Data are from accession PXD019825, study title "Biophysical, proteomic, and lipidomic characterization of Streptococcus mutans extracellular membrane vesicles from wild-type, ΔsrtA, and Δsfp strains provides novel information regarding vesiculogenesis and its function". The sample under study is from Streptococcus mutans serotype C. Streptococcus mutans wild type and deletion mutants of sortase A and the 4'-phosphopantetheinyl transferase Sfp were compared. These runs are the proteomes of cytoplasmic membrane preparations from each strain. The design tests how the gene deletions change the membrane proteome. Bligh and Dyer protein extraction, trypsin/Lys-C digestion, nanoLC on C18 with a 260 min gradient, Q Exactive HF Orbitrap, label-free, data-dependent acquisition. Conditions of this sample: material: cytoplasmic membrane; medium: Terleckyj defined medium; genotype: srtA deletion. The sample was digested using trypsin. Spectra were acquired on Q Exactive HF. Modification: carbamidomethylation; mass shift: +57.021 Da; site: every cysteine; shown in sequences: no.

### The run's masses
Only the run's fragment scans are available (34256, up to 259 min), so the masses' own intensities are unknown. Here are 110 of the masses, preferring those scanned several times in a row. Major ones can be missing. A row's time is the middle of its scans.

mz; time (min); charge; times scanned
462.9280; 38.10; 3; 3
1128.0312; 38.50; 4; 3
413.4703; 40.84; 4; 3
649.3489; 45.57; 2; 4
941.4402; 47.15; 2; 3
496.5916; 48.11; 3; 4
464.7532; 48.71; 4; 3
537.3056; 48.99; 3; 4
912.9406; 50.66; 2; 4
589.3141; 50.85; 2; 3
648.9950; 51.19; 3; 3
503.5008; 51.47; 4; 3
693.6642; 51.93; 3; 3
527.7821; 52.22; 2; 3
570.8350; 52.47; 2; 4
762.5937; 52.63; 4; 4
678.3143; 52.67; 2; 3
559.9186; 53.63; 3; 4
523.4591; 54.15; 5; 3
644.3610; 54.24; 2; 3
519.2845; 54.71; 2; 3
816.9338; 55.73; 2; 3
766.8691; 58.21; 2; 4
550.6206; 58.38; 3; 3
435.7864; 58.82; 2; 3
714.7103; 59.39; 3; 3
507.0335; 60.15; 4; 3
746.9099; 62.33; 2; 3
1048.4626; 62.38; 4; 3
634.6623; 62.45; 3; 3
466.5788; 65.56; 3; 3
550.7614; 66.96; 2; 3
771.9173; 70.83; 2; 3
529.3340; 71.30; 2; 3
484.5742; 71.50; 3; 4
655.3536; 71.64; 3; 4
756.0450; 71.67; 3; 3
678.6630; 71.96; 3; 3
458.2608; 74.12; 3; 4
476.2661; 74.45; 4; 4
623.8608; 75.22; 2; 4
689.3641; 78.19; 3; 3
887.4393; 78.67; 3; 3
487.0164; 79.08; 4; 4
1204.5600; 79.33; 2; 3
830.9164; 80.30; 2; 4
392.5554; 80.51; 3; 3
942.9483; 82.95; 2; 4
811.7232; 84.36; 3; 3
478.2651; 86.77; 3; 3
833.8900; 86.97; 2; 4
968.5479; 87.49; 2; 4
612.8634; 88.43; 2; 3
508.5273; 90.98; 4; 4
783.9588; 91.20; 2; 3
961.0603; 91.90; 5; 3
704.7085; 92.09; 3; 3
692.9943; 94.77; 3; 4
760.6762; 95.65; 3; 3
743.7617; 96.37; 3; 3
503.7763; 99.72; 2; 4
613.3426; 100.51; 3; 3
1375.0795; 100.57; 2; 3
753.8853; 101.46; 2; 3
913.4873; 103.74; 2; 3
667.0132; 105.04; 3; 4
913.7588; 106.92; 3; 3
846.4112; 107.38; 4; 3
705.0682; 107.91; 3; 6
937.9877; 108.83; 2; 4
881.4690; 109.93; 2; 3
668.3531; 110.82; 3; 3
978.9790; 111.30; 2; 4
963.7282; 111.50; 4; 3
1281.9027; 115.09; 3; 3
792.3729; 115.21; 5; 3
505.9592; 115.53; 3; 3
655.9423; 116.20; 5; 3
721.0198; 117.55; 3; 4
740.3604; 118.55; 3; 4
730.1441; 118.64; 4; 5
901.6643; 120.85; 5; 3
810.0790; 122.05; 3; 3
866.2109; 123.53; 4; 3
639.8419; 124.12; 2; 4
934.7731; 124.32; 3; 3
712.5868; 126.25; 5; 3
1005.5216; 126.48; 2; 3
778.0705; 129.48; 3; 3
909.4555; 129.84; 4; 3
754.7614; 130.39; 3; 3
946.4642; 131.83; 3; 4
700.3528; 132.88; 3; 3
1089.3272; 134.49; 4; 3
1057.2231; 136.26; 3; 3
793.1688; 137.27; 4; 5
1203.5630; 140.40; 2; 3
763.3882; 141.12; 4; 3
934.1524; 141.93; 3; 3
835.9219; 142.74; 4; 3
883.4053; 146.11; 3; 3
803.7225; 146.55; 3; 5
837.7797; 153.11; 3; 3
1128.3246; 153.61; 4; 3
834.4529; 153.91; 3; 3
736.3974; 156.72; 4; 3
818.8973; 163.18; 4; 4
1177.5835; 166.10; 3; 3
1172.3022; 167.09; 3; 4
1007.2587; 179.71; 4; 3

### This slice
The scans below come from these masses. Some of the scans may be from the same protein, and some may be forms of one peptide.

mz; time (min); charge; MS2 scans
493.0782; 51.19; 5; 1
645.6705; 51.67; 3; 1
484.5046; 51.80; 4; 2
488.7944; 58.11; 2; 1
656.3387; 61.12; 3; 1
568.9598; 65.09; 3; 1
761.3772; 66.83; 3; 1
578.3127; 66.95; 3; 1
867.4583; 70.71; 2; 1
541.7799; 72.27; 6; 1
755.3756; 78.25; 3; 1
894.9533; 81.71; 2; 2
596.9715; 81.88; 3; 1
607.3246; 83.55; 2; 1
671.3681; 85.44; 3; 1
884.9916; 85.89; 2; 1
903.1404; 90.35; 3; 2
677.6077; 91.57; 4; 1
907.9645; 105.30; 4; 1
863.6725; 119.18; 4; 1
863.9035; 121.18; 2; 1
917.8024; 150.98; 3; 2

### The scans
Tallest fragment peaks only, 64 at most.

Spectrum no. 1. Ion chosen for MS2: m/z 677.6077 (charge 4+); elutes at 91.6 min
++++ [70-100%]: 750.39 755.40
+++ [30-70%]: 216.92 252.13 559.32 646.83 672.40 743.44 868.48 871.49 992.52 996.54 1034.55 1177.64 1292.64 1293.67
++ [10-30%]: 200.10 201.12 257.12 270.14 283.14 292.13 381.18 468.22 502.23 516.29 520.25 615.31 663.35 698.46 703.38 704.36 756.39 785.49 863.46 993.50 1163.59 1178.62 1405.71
Likeliest peptide: ALPTAYSIASAQQLN[Deamidated]GKELSFNNIR
Probability correct: 0.40
From: Bifunctional purine biosynthesis protein PurH (purH, Q8DWK8), if the peptide is right
Fragment matches:
252.13 → int PTA-H2O
270.14 → int PTA
516.29 → y4
646.83 → y11^2
663.35 → y5
703.38 → y12^2
704.36 → b7
750.39 → y6
863.46 → y7
992.52 → y8
1177.64 → y10
1292.64 → y11

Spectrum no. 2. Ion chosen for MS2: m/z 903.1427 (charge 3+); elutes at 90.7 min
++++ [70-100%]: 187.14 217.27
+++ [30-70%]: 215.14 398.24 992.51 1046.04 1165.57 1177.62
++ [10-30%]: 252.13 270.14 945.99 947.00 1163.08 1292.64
Likeliest peptide: ALPTAYSIASAQQLN[Deamidated]GKELSFNNIR
Probability correct: 0.90
From: Bifunctional purine biosynthesis protein PurH (purH, Q8DWK8)
Fragment matches:
252.13 → int PTA-H2O
270.14 → int PTA
945.99 → y17^2
992.51 → y8
1046.04 → y19^2
1163.08 → y21^2
1177.62 → y10
1292.64 → y11

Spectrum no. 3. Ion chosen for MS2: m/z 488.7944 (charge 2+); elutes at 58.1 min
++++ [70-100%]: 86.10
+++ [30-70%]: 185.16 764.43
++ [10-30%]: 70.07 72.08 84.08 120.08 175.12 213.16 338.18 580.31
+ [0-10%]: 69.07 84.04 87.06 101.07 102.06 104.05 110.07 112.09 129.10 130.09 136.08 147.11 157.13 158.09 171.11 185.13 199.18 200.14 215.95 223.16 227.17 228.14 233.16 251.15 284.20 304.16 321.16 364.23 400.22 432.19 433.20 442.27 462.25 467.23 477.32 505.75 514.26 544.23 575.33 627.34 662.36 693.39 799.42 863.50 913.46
Likeliest peptide: IVALIEYR
Probability correct: 0.99
From: Citrate lyase alpha chain (cilA, Q8DUC1)
Fragment matches:
72.08 → immonium V
84.04 → immonium E-H2O
86.10 → immonium L/I
102.06 → immonium E
112.09 → immonium R-NH3
136.08 → immonium Y
157.13 → int AL-CO
158.09 → y1-NH3
171.11 → int VA
175.12 → y1
185.13 → int AL
185.16 → a2
199.18 → int LI-CO
213.16 → b2
227.17 → int LI
284.20 → b3
321.16 → y2-NH3
338.18 → y2
467.23 → y3
580.31 → y4
693.39 → y5
764.43 → y6
863.50 → y7
Looks chimeric with: LVLINNHSLGMVR, 3+, precursor 489.28. Ions: y4 462.25, y5 575.33, y6 662.36, y7 799.42

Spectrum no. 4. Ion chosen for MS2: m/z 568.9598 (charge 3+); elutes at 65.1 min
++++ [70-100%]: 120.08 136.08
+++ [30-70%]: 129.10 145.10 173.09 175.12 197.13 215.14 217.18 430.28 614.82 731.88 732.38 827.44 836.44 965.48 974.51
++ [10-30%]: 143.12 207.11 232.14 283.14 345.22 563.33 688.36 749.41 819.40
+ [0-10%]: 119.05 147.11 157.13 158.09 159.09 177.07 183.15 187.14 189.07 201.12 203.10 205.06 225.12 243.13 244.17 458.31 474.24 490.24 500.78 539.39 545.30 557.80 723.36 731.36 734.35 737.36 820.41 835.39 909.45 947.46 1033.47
Likeliest peptide: ELSFNNIRDADAAIR
Probability correct: 0.99
From: Bifunctional purine biosynthesis protein PurH (purH, Q8DWK8)
Fragment matches:
120.08 → immonium F
158.09 → y1-NH3
175.12 → y1
215.14 → a2
225.12 → b2-H2O
243.13 → b2
430.28 → y4
500.78 → y9^2
545.30 → y5
557.80 → y10^2
614.82 → y11^2
688.36 → y12^2
723.36 → y13-NH3^2
731.36 → y7
731.88 → y13^2
732.38 → y13^2 M+1
974.51 → b8

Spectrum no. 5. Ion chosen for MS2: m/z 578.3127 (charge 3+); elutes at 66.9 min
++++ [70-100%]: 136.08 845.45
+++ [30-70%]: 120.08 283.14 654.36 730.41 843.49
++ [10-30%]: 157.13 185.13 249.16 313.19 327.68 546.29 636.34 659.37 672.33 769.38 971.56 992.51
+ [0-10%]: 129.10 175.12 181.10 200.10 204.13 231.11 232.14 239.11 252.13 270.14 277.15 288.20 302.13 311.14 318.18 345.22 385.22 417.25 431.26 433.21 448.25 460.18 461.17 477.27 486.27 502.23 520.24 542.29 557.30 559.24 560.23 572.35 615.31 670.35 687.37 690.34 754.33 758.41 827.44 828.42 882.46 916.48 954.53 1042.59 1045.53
Likeliest peptide: ALPTAYSIASAQQLNGK
Probability correct: 0.99
From: Bifunctional purine biosynthesis protein PurH (purH, Q8DWK8)
Fragment matches:
129.10 → y1-H2O
136.08 → immonium Y
157.13 → a2
185.13 → b2
204.13 → y2
252.13 → int PTA-H2O
270.14 → int PTA
318.18 → y3
431.26 → y4
433.21 → int PTAY
520.24 → int PTAYS
542.29 → y5-NH3
670.35 → y6-NH3
687.37 → y6
758.41 → y7
827.44 → y8-H2O
828.42 → y8-NH3
845.45 → y8
916.48 → y9
Looks chimeric with: QFSDVIYLDPATHTK, 3+, precursor 578.96. Ions: y3 385.22, y4 486.27, y5 557.30, y6 654.36, b6 690.34, y7 769.38, y8 882.46, y9 1045.53

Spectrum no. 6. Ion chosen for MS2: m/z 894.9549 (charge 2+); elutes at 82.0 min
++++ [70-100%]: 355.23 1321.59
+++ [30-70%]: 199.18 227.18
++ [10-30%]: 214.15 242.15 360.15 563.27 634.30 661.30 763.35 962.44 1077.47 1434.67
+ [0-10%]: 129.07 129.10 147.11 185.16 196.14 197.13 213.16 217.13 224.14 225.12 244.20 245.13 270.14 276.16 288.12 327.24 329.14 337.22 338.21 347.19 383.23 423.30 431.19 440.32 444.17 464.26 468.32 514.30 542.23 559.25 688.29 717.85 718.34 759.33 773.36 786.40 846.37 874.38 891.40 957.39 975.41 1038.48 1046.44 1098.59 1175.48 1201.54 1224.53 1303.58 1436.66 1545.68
Likeliest peptide: ILQLPFDAQEASEAEK
Probability correct: 0.99
From: Bifunctional purine biosynthesis protein PurH (purH, Q8DWK8)
Fragment matches:
129.10 → y1-H2O
147.11 → y1
199.18 → a2
214.15 → int LQ-CO
217.13 → int PF-CO
227.18 → b2
242.15 → int LQ
245.13 → int PF
276.16 → y2
288.12 → int EAS
327.24 → a3
329.14 → int AQE
337.22 → b3-H2O
338.21 → b3-NH3
347.19 → y3
355.23 → b3
360.15 → int PFD
431.19 → int PFDA
440.32 → a4
444.17 → int DAQE
468.32 → b4
559.25 → int PFDAQ
563.27 → y5
634.30 → y6
661.30 → y12^2
688.29 → int PFDAQE
763.35 → y7
773.36 → y14-NH3^2
874.38 → y8-NH3
891.40 → y8
962.44 → y9
1077.47 → y10
1224.53 → y11
1303.58 → y12-H2O
1321.59 → y12
1434.67 → y13

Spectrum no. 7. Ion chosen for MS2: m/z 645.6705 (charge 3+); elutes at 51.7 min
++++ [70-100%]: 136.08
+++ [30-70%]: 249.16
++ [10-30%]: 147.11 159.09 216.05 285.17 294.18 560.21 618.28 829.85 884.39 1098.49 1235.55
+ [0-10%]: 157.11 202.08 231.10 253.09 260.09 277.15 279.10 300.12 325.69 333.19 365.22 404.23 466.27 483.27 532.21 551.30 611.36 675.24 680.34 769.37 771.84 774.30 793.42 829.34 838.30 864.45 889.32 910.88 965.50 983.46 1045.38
Likeliest peptide: RQPTKTEETALEFAWK
Probability correct: 0.99
From: Bifunctional purine biosynthesis protein PurH (purH, Q8DWK8)
Fragment matches:
147.11 → y1
159.09 → immonium W
285.17 → b2
333.19 → y2
404.23 → y3
483.27 → b4
551.30 → y4
611.36 → b5
680.34 → y5
793.42 → y6
864.45 → y7
965.50 → y8

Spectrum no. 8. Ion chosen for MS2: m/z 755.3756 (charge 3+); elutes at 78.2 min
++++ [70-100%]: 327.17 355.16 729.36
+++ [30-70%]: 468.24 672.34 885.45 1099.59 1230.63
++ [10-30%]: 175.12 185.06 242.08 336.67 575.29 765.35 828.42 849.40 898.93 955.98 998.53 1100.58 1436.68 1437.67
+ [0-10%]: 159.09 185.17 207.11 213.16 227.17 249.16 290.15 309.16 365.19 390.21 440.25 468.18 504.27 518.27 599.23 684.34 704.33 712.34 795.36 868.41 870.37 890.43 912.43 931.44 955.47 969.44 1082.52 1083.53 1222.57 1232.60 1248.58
Likeliest peptide: SN[Ammonia-loss]GIIVTNDHMTLGVGPGQTNR
Probability correct: 0.70
From: Bifunctional purine biosynthesis protein PurH (purH, Q8DWK8), if the peptide is right
Fragment matches:
175.12 → y1
185.06 → b2
185.17 → int IV-CO
213.16 → int IV
227.17 → int II
242.08 → b3
327.17 → a4
336.67 → y6^2
355.16 → b4
365.19 → y7^2
390.21 → y3
440.25 → a5
468.18 → int TNDH
468.24 → b5
518.27 → y4
575.29 → y5
672.34 → y6
684.34 → y13^2
712.34 → y7-NH3
729.36 → y7
828.42 → y8
849.40 → y16^2
885.45 → y9
890.43 → y17-NH3^2
898.93 → y17^2
955.47 → y18^2
998.53 → y10
1099.59 → y11
1230.63 → y12
1248.58 → b12-H2O
1436.68 → b14

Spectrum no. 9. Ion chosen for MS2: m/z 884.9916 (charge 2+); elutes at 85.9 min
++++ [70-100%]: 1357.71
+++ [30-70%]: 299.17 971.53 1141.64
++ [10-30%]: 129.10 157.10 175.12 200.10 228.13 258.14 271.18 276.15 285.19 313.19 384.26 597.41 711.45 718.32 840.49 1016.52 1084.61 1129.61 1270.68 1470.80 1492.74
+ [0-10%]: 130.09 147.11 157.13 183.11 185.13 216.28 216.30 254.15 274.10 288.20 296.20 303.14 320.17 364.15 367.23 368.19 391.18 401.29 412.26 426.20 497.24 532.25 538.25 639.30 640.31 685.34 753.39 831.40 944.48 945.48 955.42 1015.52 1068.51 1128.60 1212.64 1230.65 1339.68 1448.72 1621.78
Likeliest peptide: VGAAISEGIMENPVIIR
Probability correct: 0.90
From: Citrate lyase alpha chain (cilA, Q8DUC1)
Fragment matches:
129.10 → a2
157.10 → b2
157.13 → int AI-CO
175.12 → y1
185.13 → int AI
200.10 → int GAA
228.13 → b3
271.18 → y2-NH3
274.10 → int SEG
288.20 → y2
299.17 → b4
313.19 → int GAAI
384.26 → y3-NH3
401.29 → y3
412.26 → b5
597.41 → y5
685.34 → b8
711.45 → y6
840.49 → y7
971.53 → y8
1084.61 → y9
1141.64 → y10
1270.68 → y11
1357.71 → y12
1470.80 → y13
Looks chimeric with: YRPDADILALTFDEK, 2+, precursor 883.95. Ions: y1 147.11, y2 276.15, b2 320.17, y3 391.18, b4 532.25, y4 538.25, y5 639.30, b6 718.32, b7 831.40, b8 944.48, b9 1015.52, b10 1128.60

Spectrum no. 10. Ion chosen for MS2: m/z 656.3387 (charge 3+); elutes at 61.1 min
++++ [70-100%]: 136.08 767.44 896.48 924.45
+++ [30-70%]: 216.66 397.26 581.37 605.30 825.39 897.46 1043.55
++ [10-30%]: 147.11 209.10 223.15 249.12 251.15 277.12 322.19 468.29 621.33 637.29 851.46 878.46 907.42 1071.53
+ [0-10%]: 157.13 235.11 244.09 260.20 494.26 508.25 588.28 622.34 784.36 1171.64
Likeliest peptide: KYANQYGVFEGELAHIK
Probability correct: 0.99
From: Citrate lyase alpha chain (cilA, Q8DUC1)
Fragment matches:
136.08 → immonium Y
147.11 → y1
209.10 → int AH
223.15 → int HI-CO
235.11 → int YA
249.12 → int FE-CO
251.15 → int HI
260.20 → y2
277.12 → int FE
322.19 → int LAH
397.26 → y3
468.29 → y4
581.37 → y5
588.28 → b5-NH3
605.30 → b5
767.44 → y7
825.39 → b7
878.46 → y8-H2O
896.48 → y8
907.42 → b8-NH3
924.45 → b8
1043.55 → y9
1071.53 → b9

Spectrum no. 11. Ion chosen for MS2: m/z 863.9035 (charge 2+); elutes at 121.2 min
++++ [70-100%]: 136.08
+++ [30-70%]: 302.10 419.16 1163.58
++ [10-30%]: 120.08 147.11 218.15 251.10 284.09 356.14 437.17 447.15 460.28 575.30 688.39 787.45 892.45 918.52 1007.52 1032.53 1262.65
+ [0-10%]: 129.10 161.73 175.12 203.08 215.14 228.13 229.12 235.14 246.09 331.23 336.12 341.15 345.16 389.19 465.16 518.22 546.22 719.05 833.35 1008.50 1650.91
Likeliest peptide: EGDYVMNMVLDEIAK
Probability correct: 0.99
From: Citrate lyase alpha chain (cilA, Q8DUC1)
Fragment matches:
129.10 → y1-H2O
136.08 → immonium Y
147.11 → y1
218.15 → y2
229.12 → int LD
246.09 → int MN
284.09 → b3-H2O
302.10 → b3
331.23 → y3
336.12 → int GDY
345.16 → int VMN
437.17 → a4
447.15 → b4-H2O
460.28 → y4
465.16 → b4
546.22 → b5-H2O
575.30 → y5
688.39 → y6
787.45 → y7
1032.53 → y9
1163.58 → y10
1262.65 → y11

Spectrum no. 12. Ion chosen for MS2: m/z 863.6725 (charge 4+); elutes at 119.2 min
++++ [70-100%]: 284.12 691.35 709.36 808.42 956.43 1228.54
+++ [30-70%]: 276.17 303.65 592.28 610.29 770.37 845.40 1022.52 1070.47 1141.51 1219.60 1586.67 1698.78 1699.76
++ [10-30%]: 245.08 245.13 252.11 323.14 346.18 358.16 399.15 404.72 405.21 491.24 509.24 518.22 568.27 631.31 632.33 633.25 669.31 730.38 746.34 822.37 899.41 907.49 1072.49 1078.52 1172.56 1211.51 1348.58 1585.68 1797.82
Likeliest peptide: NHASVTVVVDPADYAEILDELSANGETSFETR at M+2
Probability correct: 0.60
Competing matches: NHASVTVVVDPADYAEILDELSAN[Deamidated]GETSFETR at M+1 (0.25)
From: Bifunctional purine biosynthesis protein PurH (purH, Q8DWK8)
Fragment matches (first sequence):
245.08 → int DE
252.11 → b2
276.17 → y2
284.12 → int DPA
323.14 → b3
346.18 → b7-H2O^2
399.15 → int DPAD
404.72 → b8^2
405.21 → y3
491.24 → b5-H2O
509.24 → b5
518.22 → int PADYA
592.28 → b6-H2O
610.29 → b6
691.35 → b7-H2O
709.36 → b7
770.37 → b15^2
808.42 → b8
907.49 → b9
1022.52 → b10

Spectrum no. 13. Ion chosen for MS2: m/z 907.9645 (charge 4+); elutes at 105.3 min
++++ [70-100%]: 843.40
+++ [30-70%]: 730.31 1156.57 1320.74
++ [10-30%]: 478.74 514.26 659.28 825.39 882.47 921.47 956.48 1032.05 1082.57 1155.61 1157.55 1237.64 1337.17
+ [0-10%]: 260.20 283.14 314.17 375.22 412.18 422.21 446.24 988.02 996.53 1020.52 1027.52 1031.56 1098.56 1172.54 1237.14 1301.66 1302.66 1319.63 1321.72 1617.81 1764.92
Likeliest peptide: HTAAYDALIAEYFTAQVGEEKPEKLTLTYDLK
Probability correct: 0.90
From: Bifunctional purine biosynthesis protein PurH (purH, Q8DWK8)
Fragment matches:
260.20 → y2
314.17 → int IAE
375.22 → y3
412.18 → int YFT
422.21 → b8^2
478.74 → b9^2
514.26 → b10^2
659.28 → b6
730.31 → b7
825.39 → b8-H2O
843.40 → b8
882.47 → y15^2
956.48 → b9
1027.52 → b10
1031.56 → y18^2
1155.61 → y20^2
1156.57 → b11
1237.14 → y21^2
1237.64 → y21^2 M+1
1301.66 → y22^2
1319.63 → b12
1320.74 → y11
1337.17 → y23^2

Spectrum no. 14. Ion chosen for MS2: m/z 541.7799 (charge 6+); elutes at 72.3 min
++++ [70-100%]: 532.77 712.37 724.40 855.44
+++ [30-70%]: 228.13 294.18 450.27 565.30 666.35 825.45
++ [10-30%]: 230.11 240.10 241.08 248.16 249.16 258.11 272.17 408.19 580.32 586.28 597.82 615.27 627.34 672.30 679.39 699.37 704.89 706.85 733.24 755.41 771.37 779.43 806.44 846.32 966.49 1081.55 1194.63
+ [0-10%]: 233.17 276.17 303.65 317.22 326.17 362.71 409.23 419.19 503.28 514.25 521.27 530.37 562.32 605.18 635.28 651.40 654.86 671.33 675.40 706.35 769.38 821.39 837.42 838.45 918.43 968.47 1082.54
Likeliest peptide: not identified

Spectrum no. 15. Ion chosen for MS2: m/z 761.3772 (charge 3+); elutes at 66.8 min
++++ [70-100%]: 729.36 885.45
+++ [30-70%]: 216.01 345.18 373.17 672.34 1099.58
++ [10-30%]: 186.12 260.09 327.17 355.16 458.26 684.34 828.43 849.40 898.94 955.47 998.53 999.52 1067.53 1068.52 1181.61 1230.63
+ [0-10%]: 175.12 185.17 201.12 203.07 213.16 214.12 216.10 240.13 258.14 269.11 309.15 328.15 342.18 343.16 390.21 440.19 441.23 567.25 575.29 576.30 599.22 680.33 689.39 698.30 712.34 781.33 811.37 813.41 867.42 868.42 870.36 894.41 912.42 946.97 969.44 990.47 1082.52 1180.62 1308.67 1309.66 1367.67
Likeliest peptide: SN[Deamidated]GIIVTNDHMTLGVGPGQTNR
Probability correct: 0.98
From: Bifunctional purine biosynthesis protein PurH (purH, Q8DWK8)
Fragment matches:
175.12 → y1
185.17 → int IV-CO
201.12 → int VT
203.07 → b2
213.16 → int IV
214.12 → int GVG
216.10 → int TN
260.09 → b3
269.11 → int HM
345.18 → a4
355.16 → b4-H2O
373.17 → b4
390.21 → y3
575.29 → y5
672.34 → y6
684.34 → y13^2
712.34 → y7-NH3
729.36 → y7
828.43 → y8
849.40 → y16^2
868.42 → y9-NH3
885.45 → y9
898.94 → y17^2
946.97 → b19^2
955.47 → y18^2
998.53 → y10
1099.58 → y11
1230.63 → y12

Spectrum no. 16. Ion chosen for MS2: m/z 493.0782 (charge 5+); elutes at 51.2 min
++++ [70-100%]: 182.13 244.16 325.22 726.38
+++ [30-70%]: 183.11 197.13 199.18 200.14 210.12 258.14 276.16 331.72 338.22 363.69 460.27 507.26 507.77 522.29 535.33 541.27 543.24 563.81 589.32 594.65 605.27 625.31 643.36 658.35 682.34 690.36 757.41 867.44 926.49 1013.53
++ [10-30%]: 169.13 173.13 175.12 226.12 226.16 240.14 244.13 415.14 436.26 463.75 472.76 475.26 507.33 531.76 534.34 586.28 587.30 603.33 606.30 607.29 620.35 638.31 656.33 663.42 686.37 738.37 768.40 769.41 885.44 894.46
Likeliest peptide: QVKPVKPSDDKLLSSIHEAIEK
Probability correct: 0.90
From: Citrate lyase alpha chain (cilA, Q8DUC1)
Fragment matches:
169.13 → int PV-CO
197.13 → int PV
200.14 → a2
210.12 → b2-H2O
226.16 → int KP
244.13 → int DK
258.14 → y2-H2O
276.16 → y2
325.22 → int VKP
331.72 → b6-H2O^2
338.22 → b3-H2O
363.69 → y6^2
415.14 → int PSDD
436.26 → b4-NH3
460.27 → y4
463.75 → y8^2
507.26 → y9^2
534.34 → b5-H2O
535.33 → b5-NH3
543.24 → int PSDDK
563.81 → y10^2
589.32 → y5
594.65 → y16^3
603.33 → b11-NH3^2
620.35 → y11^2
663.42 → b6-NH3
726.38 → y6
926.49 → y8
1013.53 → y9

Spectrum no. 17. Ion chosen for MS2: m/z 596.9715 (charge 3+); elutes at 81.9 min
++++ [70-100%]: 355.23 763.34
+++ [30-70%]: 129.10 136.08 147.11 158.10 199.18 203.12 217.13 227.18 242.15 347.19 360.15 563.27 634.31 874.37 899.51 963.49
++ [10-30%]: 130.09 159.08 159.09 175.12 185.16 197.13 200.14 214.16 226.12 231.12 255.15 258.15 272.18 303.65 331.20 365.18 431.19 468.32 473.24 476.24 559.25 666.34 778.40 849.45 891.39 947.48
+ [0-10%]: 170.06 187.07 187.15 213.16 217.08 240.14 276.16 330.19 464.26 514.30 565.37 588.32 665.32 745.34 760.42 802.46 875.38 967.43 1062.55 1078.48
Same neutral mass as scan 6, in a different charge state and at about the same time. Recurring here: that scan's b4, y1, y2, y3, y5, y6, y7 and y8.
Likeliest peptide: ILQLPFDAQEASEAEK
Probability correct: 0.99
From: Bifunctional purine biosynthesis protein PurH (purH, Q8DWK8)
Fragment matches:
129.10 → y1-H2O
130.09 → y1-NH3
147.11 → y1
199.18 → a2
227.18 → b2
258.15 → y2-H2O
276.16 → y2
347.19 → y3
355.23 → b3
360.15 → int PFD
431.19 → int PFDA
468.32 → b4
473.24 → int LPFD
476.24 → y4
559.25 → int PFDAQ
563.27 → y5
565.37 → b5
634.31 → y6
745.34 → y7-H2O
763.34 → y7
891.39 → y8

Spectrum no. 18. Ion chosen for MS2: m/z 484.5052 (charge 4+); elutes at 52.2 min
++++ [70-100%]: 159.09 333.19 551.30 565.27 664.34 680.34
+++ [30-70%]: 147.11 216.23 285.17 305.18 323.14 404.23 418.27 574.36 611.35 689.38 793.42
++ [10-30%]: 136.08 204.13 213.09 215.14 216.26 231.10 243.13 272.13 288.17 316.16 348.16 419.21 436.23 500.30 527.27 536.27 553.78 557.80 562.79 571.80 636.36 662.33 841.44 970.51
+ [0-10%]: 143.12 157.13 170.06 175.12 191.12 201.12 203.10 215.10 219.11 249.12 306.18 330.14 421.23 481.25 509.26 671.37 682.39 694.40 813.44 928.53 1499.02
Same neutral mass as scan 7, at another charge. Recurring here: scan 7's b2, b5, y1, y2, y3, y4, y5 and y6.
Likeliest peptide: RQPTKTEETALEFAWK
Probability correct: 0.99
From: Bifunctional purine biosynthesis protein PurH (purH, Q8DWK8)
Fragment matches:
147.11 → y1
159.09 → immonium W
191.12 → int FA-CO
203.10 → int TE-CO
213.09 → int TE-H2O
215.14 → int LE-CO
219.11 → int FA
231.10 → int TE
243.13 → int LE
285.17 → b2
306.18 → b5^2
316.16 → y2-NH3
333.19 → y2
348.16 → int EFA
404.23 → y3
421.23 → b7^2
527.27 → b9-H2O^2
536.27 → b9^2
551.30 → y4
562.79 → b10-H2O^2
571.80 → b10^2
611.35 → b5
662.33 → y5-H2O
680.34 → y5
694.40 → b6-H2O
793.42 → y6
841.44 → b7
970.51 → b8

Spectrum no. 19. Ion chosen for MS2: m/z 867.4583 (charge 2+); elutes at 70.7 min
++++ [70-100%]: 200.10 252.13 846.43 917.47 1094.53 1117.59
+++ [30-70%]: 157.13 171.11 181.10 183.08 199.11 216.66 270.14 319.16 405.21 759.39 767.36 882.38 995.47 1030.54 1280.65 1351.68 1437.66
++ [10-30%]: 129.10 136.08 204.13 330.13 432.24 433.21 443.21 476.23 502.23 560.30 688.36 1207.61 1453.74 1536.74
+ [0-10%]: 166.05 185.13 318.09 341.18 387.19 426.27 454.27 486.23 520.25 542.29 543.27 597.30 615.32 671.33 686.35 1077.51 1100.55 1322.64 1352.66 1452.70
Relative to scan 5, the neutral mass is about 0.99 Da heavier. The peaks in common include scan 5's b2 and y2. Shifted by that mass: that scan's y3 to 319.16, y4 to 432.24, y6 to 688.36, y7 to 759.39, y8 to 846.43.
Likeliest peptide: ALPTAYSIASAQQLN[Deamidated]GK
Probability correct: 0.99
From: Bifunctional purine biosynthesis protein PurH (purH, Q8DWK8)
Fragment matches:
129.10 → y1-H2O
136.08 → immonium Y
157.13 → a2
185.13 → b2
204.13 → y2
252.13 → int PTA-H2O
270.14 → int PTA
319.16 → y3
426.27 → a5
432.24 → y4
433.21 → int PTAY
454.27 → b5
560.30 → y5
671.33 → y6-NH3
686.35 → b7-H2O
688.36 → y6
759.39 → y7
846.43 → y8
917.47 → y9
1030.54 → y10
1100.55 → y11-NH3
1117.59 → y11
1280.65 → y12
1351.68 → y13

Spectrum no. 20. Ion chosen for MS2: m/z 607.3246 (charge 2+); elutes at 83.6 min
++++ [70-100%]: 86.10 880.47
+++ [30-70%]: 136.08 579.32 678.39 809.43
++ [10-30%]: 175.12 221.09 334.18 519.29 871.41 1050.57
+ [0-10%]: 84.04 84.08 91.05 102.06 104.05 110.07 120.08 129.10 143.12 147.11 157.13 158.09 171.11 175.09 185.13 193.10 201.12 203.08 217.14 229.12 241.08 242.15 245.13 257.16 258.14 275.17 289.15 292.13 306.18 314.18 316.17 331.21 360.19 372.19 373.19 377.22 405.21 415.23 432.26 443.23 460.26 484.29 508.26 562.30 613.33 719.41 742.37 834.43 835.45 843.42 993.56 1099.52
Likeliest peptide: YGIAMVFTGVR
Probability correct: 0.99
From: Bifunctional purine biosynthesis protein PurH (purH, Q8DWK8)
Fragment matches:
86.10 → immonium L/I
104.05 → immonium M
120.08 → immonium F
136.08 → immonium Y
143.12 → int GI-CO
157.13 → int IA-CO
158.09 → y1-NH3
171.11 → int GI
175.09 → int AM-CO
175.12 → y1
185.13 → int IA
193.10 → a2
203.08 → int AM
221.09 → b2
242.15 → int GIA
257.16 → y2-NH3
258.14 → int TGV
306.18 → a3
314.18 → y3-NH3
316.17 → b3-H2O
331.21 → y3
334.18 → b3
377.22 → a4
405.21 → b4
415.23 → y4-NH3
432.26 → y4
562.30 → y5-NH3
579.32 → y5
678.39 → y6
809.43 → y7
880.47 → y8
993.56 → y9
1050.57 → y10

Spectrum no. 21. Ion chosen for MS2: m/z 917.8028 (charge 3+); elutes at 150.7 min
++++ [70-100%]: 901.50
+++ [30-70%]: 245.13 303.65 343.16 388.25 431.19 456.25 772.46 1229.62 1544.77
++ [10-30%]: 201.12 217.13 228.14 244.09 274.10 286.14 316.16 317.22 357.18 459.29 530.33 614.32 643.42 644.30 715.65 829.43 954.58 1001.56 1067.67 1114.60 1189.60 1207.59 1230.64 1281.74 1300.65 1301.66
Likeliest peptide: LDGAVLASDAFFPFADNVEEIAAAGIK
Probability correct: 0.99
From: Bifunctional purine biosynthesis protein PurH (purH, Q8DWK8)
Fragment matches:
201.12 → a2
217.13 → int FP-CO
228.14 → int GAV
244.09 → int DGA
245.13 → int FP
274.10 → int ASD
286.14 → b3
316.16 → int PFA
317.22 → y3
343.16 → int NVE
357.18 → b4
388.25 → y4
431.19 → int PFAD
456.25 → b5
459.29 → y5
530.33 → y6
643.42 → y7
644.30 → int PFADNV
772.46 → y8
901.50 → y9
1114.60 → y11
1189.60 → b12-H2O
1207.59 → b12
1300.65 → y13
1301.66 → y13 M+1
1544.77 → y15

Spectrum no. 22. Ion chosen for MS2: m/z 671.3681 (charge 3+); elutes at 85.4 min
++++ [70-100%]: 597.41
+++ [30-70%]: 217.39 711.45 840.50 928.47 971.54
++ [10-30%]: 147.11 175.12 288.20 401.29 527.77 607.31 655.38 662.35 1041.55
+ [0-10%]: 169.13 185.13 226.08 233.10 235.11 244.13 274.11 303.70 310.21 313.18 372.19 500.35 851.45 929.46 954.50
Relative to scan 9, the neutral mass is about 243.11 Da heavier. Recurring here: that scan's y1, y2, y3, y5, y6, y7 and y8. Moved by the same mass: that scan's b5 to 655.38 (b7 here), b8 to 928.47 (b10 here).
Likeliest peptide: DKVGAAISEGIMENPVIIR
Probability correct: 0.99
From: Citrate lyase alpha chain (cilA, Q8DUC1)
Fragment matches:
175.12 → y1
185.13 → int AI
244.13 → b2
274.11 → int SEG
288.20 → y2
310.21 → int PVI
313.18 → int GAAI
401.29 → y3
500.35 → y4
597.41 → y5
655.38 → b7
711.45 → y6
840.50 → y7
928.47 → b10
954.50 → y8-NH3
971.54 → y8
1041.55 → b11

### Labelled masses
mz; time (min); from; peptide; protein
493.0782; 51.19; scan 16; QVKPVKPSDDKLLSSIHEAIEK; cilA
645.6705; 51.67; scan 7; RQPTKTEETALEFAWK; purH
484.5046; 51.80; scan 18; RQPTKTEETALEFAWK; purH
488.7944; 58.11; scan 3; IVALIEYR; cilA
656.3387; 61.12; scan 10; KYANQYGVFEGELAHIK; cilA
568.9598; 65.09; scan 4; ELSFNNIRDADAAIR; purH
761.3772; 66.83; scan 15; SN[Deamidated]GIIVTNDHMTLGVGPGQTNR; purH
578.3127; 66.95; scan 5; ALPTAYSIASAQQLNGK; purH
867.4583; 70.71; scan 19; ALPTAYSIASAQQLN[Deamidated]GK; purH
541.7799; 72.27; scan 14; unlabelled; -
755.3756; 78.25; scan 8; SN[Ammonia-loss]GIIVTNDHMTLGVGPGQTNR (uncertain); purH, if the peptide is right
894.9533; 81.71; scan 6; ILQLPFDAQEASEAEK; purH
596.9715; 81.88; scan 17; ILQLPFDAQEASEAEK; purH
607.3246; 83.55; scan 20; YGIAMVFTGVR; purH
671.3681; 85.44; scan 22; DKVGAAISEGIMENPVIIR; cilA
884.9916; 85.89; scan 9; VGAAISEGIMENPVIIR; cilA
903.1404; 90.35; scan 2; ALPTAYSIASAQQLN[Deamidated]GKELSFNNIR; purH
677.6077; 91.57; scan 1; ALPTAYSIASAQQLN[Deamidated]GKELSFNNIR (only a guess); purH, if the peptide is right
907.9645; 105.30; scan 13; HTAAYDALIAEYFTAQVGEEKPEKLTLTYDLK; purH
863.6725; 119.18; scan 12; NHASVTVVVDPADYAEILDELSANGETSFETR at M+2 (uncertain); purH
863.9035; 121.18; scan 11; EGDYVMNMVLDEIAK; cilA
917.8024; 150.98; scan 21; LDGAVLASDAFFPFADNVEEIAAAGIK; purH

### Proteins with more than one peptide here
- Scans 2, 4, 5, 6, 7, 12, 13, 15, 17, 18, 19, 20 and 21: 10 peptides of Bifunctional purine biosynthesis protein PurH (purH, Q8DWK8). These scans cover residues 137-168, 178-209, 228-259, 351-366, 396-411, 418-439, 454-480 and 501-511 of its 515 residues. Scans 1 and 8 may belong here too.
- Scans 3, 9, 10, 11, 16 and 22: 6 peptides of Citrate lyase alpha chain (cilA, Q8DUC1). These scans cover residues 13-29, 37-58, 75-89, 128-146 and 493-500 of its 511 residues.